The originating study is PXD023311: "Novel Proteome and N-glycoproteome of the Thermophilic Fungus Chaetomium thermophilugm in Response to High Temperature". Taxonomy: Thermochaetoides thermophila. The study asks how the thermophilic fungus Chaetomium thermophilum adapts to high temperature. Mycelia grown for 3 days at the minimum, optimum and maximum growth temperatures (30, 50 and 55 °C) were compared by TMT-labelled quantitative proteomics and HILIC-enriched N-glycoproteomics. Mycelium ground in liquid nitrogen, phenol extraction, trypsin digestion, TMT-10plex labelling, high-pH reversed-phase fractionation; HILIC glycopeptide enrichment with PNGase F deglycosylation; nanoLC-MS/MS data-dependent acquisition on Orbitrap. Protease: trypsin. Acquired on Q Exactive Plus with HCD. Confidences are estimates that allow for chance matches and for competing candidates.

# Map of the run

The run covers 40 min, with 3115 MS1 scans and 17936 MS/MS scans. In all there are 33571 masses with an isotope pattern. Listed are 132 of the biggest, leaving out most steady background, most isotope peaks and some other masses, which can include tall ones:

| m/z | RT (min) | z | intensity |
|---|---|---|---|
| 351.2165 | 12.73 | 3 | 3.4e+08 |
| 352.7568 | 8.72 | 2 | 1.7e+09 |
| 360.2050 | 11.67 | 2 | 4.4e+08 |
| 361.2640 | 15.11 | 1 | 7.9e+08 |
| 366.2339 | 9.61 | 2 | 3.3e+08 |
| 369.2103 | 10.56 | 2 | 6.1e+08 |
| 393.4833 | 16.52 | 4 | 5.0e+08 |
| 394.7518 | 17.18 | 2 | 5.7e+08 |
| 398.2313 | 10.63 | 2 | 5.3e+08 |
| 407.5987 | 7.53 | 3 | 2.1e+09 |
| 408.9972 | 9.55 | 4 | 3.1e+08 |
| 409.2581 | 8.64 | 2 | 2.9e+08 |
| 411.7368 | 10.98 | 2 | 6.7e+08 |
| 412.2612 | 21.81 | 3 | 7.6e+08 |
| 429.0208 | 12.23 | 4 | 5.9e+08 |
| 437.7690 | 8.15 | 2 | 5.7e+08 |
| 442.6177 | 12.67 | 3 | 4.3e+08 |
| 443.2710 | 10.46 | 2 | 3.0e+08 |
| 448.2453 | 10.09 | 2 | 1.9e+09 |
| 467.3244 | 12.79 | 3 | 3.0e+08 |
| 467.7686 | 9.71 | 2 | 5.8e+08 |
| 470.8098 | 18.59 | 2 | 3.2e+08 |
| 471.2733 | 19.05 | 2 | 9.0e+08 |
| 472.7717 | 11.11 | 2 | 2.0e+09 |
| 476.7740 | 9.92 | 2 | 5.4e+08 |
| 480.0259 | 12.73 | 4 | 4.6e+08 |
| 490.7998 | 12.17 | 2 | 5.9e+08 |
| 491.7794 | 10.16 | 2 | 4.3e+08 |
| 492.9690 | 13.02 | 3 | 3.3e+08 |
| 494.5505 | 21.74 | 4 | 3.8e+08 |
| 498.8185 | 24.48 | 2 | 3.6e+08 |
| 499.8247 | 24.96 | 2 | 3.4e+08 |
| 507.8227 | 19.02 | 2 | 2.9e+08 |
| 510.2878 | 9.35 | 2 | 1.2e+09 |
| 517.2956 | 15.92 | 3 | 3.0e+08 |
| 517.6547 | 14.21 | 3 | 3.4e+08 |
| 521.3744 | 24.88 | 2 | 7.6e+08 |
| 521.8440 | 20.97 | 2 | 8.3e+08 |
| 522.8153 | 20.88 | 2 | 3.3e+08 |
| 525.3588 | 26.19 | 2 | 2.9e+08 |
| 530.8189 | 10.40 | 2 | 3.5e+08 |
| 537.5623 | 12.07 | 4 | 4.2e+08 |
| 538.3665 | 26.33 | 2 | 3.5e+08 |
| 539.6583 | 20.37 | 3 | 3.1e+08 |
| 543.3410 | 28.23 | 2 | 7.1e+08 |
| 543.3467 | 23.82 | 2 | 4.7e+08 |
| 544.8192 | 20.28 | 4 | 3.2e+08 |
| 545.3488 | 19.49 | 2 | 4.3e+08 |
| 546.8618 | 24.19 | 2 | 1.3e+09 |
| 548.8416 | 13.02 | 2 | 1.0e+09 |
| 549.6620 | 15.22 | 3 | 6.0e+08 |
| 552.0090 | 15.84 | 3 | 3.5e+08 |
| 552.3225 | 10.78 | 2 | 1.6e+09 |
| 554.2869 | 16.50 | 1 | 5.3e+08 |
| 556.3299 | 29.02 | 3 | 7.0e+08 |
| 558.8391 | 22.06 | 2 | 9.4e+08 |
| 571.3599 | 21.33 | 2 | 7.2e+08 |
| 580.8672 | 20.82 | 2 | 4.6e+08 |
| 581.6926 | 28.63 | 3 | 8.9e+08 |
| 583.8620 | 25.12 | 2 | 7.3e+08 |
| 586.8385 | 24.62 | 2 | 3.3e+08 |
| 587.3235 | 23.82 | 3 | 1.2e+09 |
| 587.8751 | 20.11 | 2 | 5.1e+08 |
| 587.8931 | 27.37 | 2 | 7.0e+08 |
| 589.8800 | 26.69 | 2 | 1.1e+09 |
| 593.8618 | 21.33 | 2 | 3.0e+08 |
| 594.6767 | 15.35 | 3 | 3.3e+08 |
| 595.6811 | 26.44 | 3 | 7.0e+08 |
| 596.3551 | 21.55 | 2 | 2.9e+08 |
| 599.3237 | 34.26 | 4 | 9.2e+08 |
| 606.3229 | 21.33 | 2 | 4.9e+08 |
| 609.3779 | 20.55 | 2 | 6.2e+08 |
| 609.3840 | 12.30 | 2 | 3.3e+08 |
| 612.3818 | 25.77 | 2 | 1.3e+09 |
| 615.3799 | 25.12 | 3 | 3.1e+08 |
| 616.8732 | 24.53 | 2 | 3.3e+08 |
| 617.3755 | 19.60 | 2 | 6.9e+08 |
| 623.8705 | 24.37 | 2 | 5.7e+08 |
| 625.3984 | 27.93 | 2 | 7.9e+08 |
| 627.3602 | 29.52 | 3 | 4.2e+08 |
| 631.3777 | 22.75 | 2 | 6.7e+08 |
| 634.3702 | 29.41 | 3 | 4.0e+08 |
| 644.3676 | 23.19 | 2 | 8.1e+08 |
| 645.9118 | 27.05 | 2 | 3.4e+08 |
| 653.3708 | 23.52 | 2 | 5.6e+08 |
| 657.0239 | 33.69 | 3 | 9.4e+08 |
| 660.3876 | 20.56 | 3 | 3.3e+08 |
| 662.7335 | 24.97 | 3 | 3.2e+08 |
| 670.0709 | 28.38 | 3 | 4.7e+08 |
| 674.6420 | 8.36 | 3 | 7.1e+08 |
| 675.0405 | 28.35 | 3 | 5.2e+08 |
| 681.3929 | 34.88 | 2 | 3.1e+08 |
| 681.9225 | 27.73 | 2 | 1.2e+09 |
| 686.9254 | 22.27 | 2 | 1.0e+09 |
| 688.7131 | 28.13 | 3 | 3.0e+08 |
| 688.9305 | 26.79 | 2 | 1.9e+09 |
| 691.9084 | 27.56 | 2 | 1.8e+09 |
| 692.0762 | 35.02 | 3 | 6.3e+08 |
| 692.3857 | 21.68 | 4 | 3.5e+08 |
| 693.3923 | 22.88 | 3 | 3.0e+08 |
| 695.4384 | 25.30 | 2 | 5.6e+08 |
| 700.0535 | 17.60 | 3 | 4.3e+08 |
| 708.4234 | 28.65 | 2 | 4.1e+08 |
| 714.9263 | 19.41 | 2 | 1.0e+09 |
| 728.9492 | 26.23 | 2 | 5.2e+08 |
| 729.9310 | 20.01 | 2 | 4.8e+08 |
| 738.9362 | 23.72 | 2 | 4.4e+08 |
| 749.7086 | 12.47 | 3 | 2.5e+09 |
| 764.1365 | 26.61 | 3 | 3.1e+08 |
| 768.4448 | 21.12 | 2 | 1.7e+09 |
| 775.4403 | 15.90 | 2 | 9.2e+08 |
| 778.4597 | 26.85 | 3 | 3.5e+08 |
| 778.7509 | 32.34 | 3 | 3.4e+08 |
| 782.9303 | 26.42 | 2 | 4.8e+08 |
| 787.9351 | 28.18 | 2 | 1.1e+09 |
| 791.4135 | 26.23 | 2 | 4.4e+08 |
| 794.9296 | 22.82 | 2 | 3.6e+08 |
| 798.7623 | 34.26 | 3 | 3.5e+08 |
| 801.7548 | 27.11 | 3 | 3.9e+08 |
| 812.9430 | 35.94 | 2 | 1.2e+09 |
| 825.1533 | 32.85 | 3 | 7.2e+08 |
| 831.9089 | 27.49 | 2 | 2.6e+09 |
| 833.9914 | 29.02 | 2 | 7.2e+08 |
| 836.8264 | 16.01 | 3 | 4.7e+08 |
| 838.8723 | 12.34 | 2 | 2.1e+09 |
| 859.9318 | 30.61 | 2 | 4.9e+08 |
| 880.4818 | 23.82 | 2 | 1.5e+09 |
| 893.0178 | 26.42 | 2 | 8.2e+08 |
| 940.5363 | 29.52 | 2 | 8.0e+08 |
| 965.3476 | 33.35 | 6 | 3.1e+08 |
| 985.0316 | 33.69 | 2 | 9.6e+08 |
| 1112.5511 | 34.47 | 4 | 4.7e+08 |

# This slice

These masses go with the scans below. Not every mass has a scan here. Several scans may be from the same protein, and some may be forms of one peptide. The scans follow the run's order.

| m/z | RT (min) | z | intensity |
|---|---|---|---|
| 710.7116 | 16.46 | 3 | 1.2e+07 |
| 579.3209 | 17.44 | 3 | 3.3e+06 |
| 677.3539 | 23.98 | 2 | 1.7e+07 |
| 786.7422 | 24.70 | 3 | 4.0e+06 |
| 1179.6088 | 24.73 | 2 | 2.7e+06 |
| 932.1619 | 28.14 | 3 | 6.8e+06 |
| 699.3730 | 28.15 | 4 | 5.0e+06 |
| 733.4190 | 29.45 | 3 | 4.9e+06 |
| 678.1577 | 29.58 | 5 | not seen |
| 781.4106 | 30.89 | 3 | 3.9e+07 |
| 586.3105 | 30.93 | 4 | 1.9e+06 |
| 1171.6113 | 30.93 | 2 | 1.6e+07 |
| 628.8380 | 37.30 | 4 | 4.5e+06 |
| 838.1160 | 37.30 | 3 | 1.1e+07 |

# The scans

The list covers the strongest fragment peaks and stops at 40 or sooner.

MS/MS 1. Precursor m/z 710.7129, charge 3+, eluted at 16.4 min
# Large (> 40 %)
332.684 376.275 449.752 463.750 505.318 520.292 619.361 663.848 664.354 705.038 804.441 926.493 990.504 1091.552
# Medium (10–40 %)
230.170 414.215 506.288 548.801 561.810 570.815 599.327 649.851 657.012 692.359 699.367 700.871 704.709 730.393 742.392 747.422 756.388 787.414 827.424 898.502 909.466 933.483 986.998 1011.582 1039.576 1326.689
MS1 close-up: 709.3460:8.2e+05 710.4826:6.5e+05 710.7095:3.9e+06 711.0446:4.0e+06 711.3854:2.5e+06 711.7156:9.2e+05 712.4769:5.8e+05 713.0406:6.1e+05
Best candidate: (tmt)-RYDYVITGEGQNEK(tmt) (99%)
Protein: ferroxidase (CTHT_0015430, G0S1Z8, Chaetomium thermophilum)
Annotated peaks: {"376.275": "y1", "505.318": "y2", "619.361": "y3", "747.422": "y4", "804.441": "y5", "933.483": "y6", "990.504": "y7", "1091.552": "y8", "332.684": "b3++", "827.424": "b4", "414.215": "b4++", "926.493": "b5", "463.750": "b5++", "1039.576": "b6", "520.292": "b6++", "570.815": "b7++", "599.327": "b8++", "1326.689": "b9", "663.848": "b9++", "692.359": "b10++", "756.388": "b11++", "730.393": "y4-NH3", "787.414": "y5-NH3", "909.466": "b5-NH3", "561.810": "b7-H2O++", "898.502": "a5", "1011.582": "a6", "704.709": "parent-H2O+++", "705.038": "parent-NH3+++", "230.170": "cleaved tag", "664.354": "b9++ isotope"}

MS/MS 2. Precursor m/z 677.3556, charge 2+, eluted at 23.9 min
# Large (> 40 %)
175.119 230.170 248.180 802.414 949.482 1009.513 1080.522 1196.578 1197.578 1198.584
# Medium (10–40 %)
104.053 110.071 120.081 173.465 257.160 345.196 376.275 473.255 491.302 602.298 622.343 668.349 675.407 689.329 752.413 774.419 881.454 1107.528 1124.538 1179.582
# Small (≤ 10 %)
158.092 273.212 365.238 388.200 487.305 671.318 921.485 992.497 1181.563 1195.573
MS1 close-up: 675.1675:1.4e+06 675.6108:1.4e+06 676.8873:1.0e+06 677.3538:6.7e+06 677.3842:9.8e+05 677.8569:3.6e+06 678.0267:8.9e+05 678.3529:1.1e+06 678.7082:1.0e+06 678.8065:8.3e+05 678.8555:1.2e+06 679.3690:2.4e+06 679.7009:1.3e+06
Best candidate: (tmt)-DQESLFMVR (99%)
Protein: 26S proteasome regulatory subunit RPN1 (CTHT_0033320, G0S5K9, Chaetomium thermophilum)
Annotated peaks: {"175.119": "y1", "752.413": "y6", "881.454": "y7", "1009.513": "y8", "345.196": "b1", "473.255": "b2", "602.298": "b3", "689.329": "b4", "802.414": "b5", "949.482": "b6", "1080.522": "b7", "1179.582": "b8", "158.092": "y1-NH3", "257.160": "y2-NH3", "388.200": "y3-NH3", "671.318": "b4-H2O", "774.419": "a5", "921.485": "a6", "668.349": "parent-H2O++", "104.053": "immonium M", "120.081": "immonium F", "230.170": "cleaved tag"}

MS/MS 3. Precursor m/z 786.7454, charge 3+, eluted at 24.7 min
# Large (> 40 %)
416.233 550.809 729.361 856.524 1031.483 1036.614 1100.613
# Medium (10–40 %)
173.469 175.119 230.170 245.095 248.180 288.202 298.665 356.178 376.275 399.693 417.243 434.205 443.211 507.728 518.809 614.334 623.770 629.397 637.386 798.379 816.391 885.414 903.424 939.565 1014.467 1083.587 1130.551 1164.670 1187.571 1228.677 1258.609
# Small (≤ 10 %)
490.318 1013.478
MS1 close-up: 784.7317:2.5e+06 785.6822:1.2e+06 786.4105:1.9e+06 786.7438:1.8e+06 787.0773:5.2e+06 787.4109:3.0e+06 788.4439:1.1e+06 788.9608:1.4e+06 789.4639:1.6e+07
Best candidate: (tmt)-ADPTDSSQVGAPM(ox)AGVLVELR (99%)
Protein: Pyruvate carboxylase (CTHT_0073000, G0SHQ5, Chaetomium thermophilum)
Annotated peaks: {"175.119": "y1", "288.202": "y2", "417.243": "y3", "629.397": "y5", "856.524": "y8", "1100.613": "y10", "550.809": "y10++", "1228.677": "y12", "416.233": "b2", "614.334": "b4", "729.361": "b5", "816.391": "b6", "903.424": "b7", "1031.483": "b8", "1130.551": "b9", "1187.571": "b10", "1258.609": "b11", "939.565": "y9-CH4SO", "1036.614": "y10-CH4SO", "1083.587": "y10-NH3", "518.809": "y10-CH4SO++", "1164.670": "y12-CH4SO", "798.379": "b6-H2O", "885.414": "b7-H2O", "1013.478": "b8-H2O", "245.095": "internal-PM(ox)", "230.170": "cleaved tag"}

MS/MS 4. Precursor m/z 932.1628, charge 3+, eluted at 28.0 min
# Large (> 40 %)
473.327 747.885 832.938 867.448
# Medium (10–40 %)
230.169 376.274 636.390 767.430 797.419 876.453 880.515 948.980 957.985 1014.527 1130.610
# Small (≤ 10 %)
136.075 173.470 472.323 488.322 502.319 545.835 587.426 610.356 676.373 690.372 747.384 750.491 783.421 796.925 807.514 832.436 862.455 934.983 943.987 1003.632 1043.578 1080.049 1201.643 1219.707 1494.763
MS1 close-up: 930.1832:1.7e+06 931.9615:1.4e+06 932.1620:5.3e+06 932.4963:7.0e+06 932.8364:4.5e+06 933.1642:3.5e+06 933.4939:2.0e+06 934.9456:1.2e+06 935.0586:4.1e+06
Best candidate: (tmt)-K(tmt)YGPVSEC(cam)DVASYIMYPK(tmt) (99%)
Protein: Pyruvate carboxylase (CTHT_0073000, G0SHQ5, Chaetomium thermophilum)
Annotated peaks: {"376.274": "y1", "473.327": "y2", "636.390": "y3", "767.430": "y4", "880.515": "y5", "1043.578": "y6", "1130.610": "y7", "1201.643": "y8", "587.426": "b1", "750.491": "b2", "807.514": "b3", "1003.632": "b5", "502.319": "b5++", "545.835": "b6++", "1219.707": "b7", "610.356": "b7++", "690.372": "b8++", "1494.763": "b9", "747.885": "b9++", "797.419": "b10++", "832.938": "b11++", "876.453": "b12++", "957.985": "b13++", "1014.527": "b14++", "1080.049": "b15++", "867.448": "b12-H2O++", "948.980": "b13-H2O++", "136.075": "immonium Y", "230.169": "cleaved tag"}

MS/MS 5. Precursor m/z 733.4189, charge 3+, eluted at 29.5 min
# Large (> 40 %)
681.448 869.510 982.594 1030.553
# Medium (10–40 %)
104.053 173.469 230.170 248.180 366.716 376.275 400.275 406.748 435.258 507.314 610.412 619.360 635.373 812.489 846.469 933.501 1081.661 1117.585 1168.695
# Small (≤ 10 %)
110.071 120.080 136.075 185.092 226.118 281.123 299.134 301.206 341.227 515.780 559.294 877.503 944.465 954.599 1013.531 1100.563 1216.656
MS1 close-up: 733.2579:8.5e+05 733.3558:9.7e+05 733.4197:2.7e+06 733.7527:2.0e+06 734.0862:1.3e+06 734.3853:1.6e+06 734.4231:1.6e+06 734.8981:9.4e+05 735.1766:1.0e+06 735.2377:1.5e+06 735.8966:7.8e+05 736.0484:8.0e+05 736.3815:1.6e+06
Best candidate: (tmt)-AVPLAMGLVSPSNPQMK(tmt) (99%)
Protein: 26S proteasome regulatory subunit RPN1 (CTHT_0033320, G0S5K9, Chaetomium thermophilum)
Annotated peaks: {"376.275": "y1", "507.314": "y2", "635.373": "y3", "366.716": "y4++", "846.469": "y5", "933.501": "y6", "1030.553": "y7", "515.780": "y7++", "1117.585": "y8", "559.294": "y8++", "1216.656": "y9", "301.206": "b1", "400.275": "b2", "610.412": "b4", "681.448": "b5", "812.489": "b6", "869.510": "b7", "982.594": "b8", "1081.661": "b9", "1168.695": "b10", "1013.531": "y7-NH3", "1100.563": "y8-NH3", "954.599": "a8", "185.092": "internal-SP", "226.118": "internal-PQ", "281.123": "internal-PSN-H2O", "299.134": "internal-PSN", "104.053": "immonium M", "230.170": "cleaved tag"}

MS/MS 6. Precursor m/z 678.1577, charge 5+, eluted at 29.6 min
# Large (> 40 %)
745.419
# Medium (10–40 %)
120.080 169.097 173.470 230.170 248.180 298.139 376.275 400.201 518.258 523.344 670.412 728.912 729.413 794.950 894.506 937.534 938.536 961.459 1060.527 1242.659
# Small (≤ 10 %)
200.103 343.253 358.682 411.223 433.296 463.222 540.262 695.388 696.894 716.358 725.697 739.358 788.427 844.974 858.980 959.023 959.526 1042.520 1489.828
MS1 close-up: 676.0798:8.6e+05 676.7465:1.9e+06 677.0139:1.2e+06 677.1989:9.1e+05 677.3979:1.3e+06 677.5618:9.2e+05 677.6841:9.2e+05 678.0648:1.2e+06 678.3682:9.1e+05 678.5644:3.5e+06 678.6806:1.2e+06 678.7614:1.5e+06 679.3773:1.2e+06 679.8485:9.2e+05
Best candidate: no peptide assigned

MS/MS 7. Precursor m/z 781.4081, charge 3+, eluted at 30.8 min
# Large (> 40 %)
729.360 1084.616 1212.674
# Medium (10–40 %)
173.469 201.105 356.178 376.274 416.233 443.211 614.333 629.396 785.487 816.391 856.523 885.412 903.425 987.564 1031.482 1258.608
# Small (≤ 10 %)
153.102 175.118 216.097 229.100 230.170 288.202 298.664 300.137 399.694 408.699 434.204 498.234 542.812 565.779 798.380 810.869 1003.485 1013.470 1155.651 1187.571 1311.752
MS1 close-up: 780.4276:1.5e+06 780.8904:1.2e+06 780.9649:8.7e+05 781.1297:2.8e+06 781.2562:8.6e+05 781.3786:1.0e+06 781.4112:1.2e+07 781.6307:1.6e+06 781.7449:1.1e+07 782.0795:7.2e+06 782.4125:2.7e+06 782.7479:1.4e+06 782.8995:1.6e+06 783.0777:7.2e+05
Compared with scan 3, the neutral mass is about 16.01 Da lighter. Recurring here: scan 3's b7, b8, b10, b11, y1, y2, y5 and y8. Moved by the same mass, divided by the ion's charge: scan 3's y10 to 1084.616, y10++ to 542.812, y12 to 1212.674.
Best candidate: (tmt)-ADPTDSSQVGAPMAGVLVELR (99%)
Protein: Pyruvate carboxylase (CTHT_0073000, G0SHQ5, Chaetomium thermophilum)
Annotated peaks: {"175.118": "y1", "288.202": "y2", "629.396": "y5", "785.487": "y7", "856.523": "y8", "987.564": "y9", "1084.616": "y10", "542.812": "y10++", "1155.651": "y11", "1212.674": "y12", "1311.752": "y13", "416.233": "b2", "614.333": "b4", "729.360": "b5", "816.391": "b6", "903.425": "b7", "1031.482": "b8", "1187.571": "b10", "1258.608": "b11", "798.380": "b6-H2O", "885.412": "b7-H2O", "1013.470": "b8-H2O", "1003.485": "a8", "201.105": "internal-PM-CO", "216.097": "internal-SQ", "229.100": "internal-PM", "300.137": "internal-APM", "230.170": "cleaved tag"}

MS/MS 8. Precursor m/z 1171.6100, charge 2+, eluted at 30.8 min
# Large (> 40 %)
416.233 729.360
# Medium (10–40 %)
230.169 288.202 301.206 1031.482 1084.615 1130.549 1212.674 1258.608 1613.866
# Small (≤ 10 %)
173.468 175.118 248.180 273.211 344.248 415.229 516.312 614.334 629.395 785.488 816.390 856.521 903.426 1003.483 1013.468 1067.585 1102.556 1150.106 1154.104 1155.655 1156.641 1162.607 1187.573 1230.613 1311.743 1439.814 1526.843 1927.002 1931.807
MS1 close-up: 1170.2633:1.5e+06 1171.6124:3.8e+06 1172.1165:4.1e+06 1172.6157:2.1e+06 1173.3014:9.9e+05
Same neutral mass as scan 7, at another charge and at about the same time. Shared peaks include scan 7's y2, y5, y7, y8, y10, y11, y12 and y13.
Best candidate: (tmt)-ADPTDSSQVGAPMAGVLVELR (99%)
Protein: Pyruvate carboxylase (CTHT_0073000, G0SHQ5, Chaetomium thermophilum)
Annotated peaks: {"175.118": "y1", "288.202": "y2", "516.312": "y4", "629.395": "y5", "785.488": "y7", "856.521": "y8", "1084.615": "y10", "1155.655": "y11", "1212.674": "y12", "1311.743": "y13", "1526.843": "y15", "1613.866": "y16", "1927.002": "y19", "301.206": "b1", "416.233": "b2", "614.334": "b4", "729.360": "b5", "816.390": "b6", "903.426": "b7", "1031.482": "b8", "1130.549": "b9", "1187.573": "b10", "1258.608": "b11", "1067.585": "y10-NH3", "1013.468": "b8-H2O", "273.211": "a1", "1003.483": "a8", "1102.556": "a9", "1230.613": "a11", "1162.607": "parent-H2O++", "230.169": "cleaved tag"}

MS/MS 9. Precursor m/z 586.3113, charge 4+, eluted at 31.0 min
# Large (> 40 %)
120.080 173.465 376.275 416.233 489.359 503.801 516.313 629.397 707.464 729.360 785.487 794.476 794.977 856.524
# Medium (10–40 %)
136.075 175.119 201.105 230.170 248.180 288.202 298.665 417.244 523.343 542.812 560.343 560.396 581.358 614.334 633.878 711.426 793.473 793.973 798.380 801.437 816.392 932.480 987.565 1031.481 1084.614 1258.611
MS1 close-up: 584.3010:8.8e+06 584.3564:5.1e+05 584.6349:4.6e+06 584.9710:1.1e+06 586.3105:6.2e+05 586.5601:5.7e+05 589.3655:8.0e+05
Same neutral mass as scan 8, in a different charge state and at about the same time. The peaks in common include that scan's b11, y1, y2, y4, y5, y7, y8 and y10.
Best candidate: (tmt)-ADPTDSSQVGAPMAGVLVELR (99%)
Protein: Pyruvate carboxylase (CTHT_0073000, G0SHQ5, Chaetomium thermophilum)
Annotated peaks: {"175.119": "y1", "288.202": "y2", "417.244": "y3", "516.313": "y4", "629.397": "y5", "785.487": "y7", "856.524": "y8", "987.565": "y9", "1084.614": "y10", "542.812": "y10++", "416.233": "b2", "614.334": "b4", "729.360": "b5", "816.392": "b6", "1031.481": "b8", "1258.611": "b11", "798.380": "b6-H2O", "230.170": "cleaved tag"}

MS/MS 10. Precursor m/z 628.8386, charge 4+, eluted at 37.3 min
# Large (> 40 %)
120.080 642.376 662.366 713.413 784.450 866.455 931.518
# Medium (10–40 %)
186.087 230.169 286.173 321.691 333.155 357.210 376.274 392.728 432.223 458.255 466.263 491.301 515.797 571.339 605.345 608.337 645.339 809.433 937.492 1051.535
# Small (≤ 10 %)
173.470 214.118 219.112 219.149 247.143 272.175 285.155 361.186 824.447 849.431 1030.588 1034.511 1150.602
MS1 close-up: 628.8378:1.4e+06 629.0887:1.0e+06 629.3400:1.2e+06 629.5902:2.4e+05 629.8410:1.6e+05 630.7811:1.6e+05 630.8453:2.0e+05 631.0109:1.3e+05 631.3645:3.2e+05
Best candidate: (tmt)-NNLAAAFVNAFVNAGFGNDK(tmt) (99%)
Protein: 26S proteasome regulatory subunit RPN1 (CTHT_0033320, G0S5K9, Chaetomium thermophilum)
Annotated peaks: {"376.274": "y1", "491.301": "y2", "605.345": "y3", "662.366": "y4", "809.433": "y5", "866.455": "y6", "937.492": "y7", "1051.535": "y8", "1150.602": "y9", "458.255": "b2", "571.339": "b3", "642.376": "b4", "713.413": "b5", "784.450": "b6", "931.518": "b7", "1030.588": "b8", "645.339": "y4-NH3", "849.431": "y6-NH3", "1034.511": "y8-NH3", "186.087": "internal-NA", "214.118": "internal-VN", "219.112": "internal-AF", "219.149": "internal-FV-CO", "247.143": "internal-FV", "285.155": "internal-VNA", "333.155": "internal-NAF", "361.186": "internal-FVN", "432.223": "internal-AFVN", "120.080": "immonium F", "230.169": "cleaved tag"}

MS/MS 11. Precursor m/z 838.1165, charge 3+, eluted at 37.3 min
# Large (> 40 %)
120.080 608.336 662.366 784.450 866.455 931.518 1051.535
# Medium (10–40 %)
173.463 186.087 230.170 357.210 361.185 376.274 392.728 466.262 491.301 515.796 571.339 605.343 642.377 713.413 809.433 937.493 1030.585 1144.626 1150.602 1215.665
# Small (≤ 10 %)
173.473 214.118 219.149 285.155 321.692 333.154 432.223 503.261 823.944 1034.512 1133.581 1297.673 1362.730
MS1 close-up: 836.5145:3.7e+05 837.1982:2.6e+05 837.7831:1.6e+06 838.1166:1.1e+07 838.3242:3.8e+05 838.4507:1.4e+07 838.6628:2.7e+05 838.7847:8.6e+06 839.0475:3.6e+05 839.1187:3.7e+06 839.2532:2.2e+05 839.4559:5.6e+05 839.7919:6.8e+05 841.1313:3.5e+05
The same neutral mass as scan 10, in a different charge state and at about the same time. Recurring here: that scan's y2, y3, y4, y5, y6, y7, y8 and y9.
Best candidate: (tmt)-NNLAAAFVNAFVNAGFGNDK(tmt) (99%)
Protein: 26S proteasome regulatory subunit RPN1 (CTHT_0033320, G0S5K9, Chaetomium thermophilum)
Annotated peaks: {"376.274": "y1", "491.301": "y2", "605.343": "y3", "662.366": "y4", "809.433": "y5", "866.455": "y6", "937.493": "y7", "1051.535": "y8", "1150.602": "y9", "1297.673": "y10", "571.339": "b3", "642.377": "b4", "713.413": "b5", "784.450": "b6", "931.518": "b7", "1030.585": "b8", "1144.626": "b9", "1215.665": "b10", "1362.730": "b11", "1034.512": "y8-NH3", "1133.581": "y9-NH3", "186.087": "internal-NA", "214.118": "internal-VN", "285.155": "internal-VNA", "333.154": "internal-NAF", "361.185": "internal-FVN", "432.223": "internal-AFVN", "120.080": "immonium F", "230.170": "cleaved tag"}

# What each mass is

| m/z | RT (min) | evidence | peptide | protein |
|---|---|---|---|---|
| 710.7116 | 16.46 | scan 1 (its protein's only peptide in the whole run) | (tmt)-RYDYVITGEGQNEK(tmt) | ferroxidase (G0S1Z8) (rests on one peptide) |
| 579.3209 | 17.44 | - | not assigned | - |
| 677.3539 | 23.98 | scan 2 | (tmt)-DQESLFMVR | 26S proteasome regulatory subunit RPN1 (G0S5K9) |
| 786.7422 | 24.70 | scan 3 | (tmt)-ADPTDSSQVGAPM(ox)AGVLVELR | Pyruvate carboxylase (G0SHQ5) |
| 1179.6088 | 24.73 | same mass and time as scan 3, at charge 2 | (tmt)-ADPTDSSQVGAPM(ox)AGVLVELR | Pyruvate carboxylase (G0SHQ5) |
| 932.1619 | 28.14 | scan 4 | (tmt)-K(tmt)YGPVSEC(cam)DVASYIMYPK(tmt) | Pyruvate carboxylase (G0SHQ5) |
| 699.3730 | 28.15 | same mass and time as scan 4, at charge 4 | (tmt)-K(tmt)YGPVSEC(cam)DVASYIMYPK(tmt) | Pyruvate carboxylase (G0SHQ5) |
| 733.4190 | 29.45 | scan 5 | (tmt)-AVPLAMGLVSPSNPQMK(tmt) | 26S proteasome regulatory subunit RPN1 (G0S5K9) |
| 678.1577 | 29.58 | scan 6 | not assigned | - |
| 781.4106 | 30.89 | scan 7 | (tmt)-ADPTDSSQVGAPMAGVLVELR | Pyruvate carboxylase (G0SHQ5) |
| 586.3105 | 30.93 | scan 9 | (tmt)-ADPTDSSQVGAPMAGVLVELR | Pyruvate carboxylase (G0SHQ5) |
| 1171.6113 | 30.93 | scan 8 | (tmt)-ADPTDSSQVGAPMAGVLVELR | Pyruvate carboxylase (G0SHQ5) |
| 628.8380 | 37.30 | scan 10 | (tmt)-NNLAAAFVNAFVNAGFGNDK(tmt) | 26S proteasome regulatory subunit RPN1 (G0S5K9) |
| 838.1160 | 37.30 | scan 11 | (tmt)-NNLAAAFVNAFVNAGFGNDK(tmt) | 26S proteasome regulatory subunit RPN1 (G0S5K9) |

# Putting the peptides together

- Scans 2, 5, 10 and 11: 3 peptides of 26S proteasome regulatory subunit RPN1 (CTHT_0033320, G0S5K9, Chaetomium thermophilum). These scans cover residues 374-393, 681-697 and 747-755 of its 902 residues.
- Scans 3, 4, 7, 8 and 9: 2 peptides of Pyruvate carboxylase (CTHT_0073000, G0SHQ5, Chaetomium thermophilum). These scans cover residues 1006-1023 and 1113-1133 of its 1192 residues.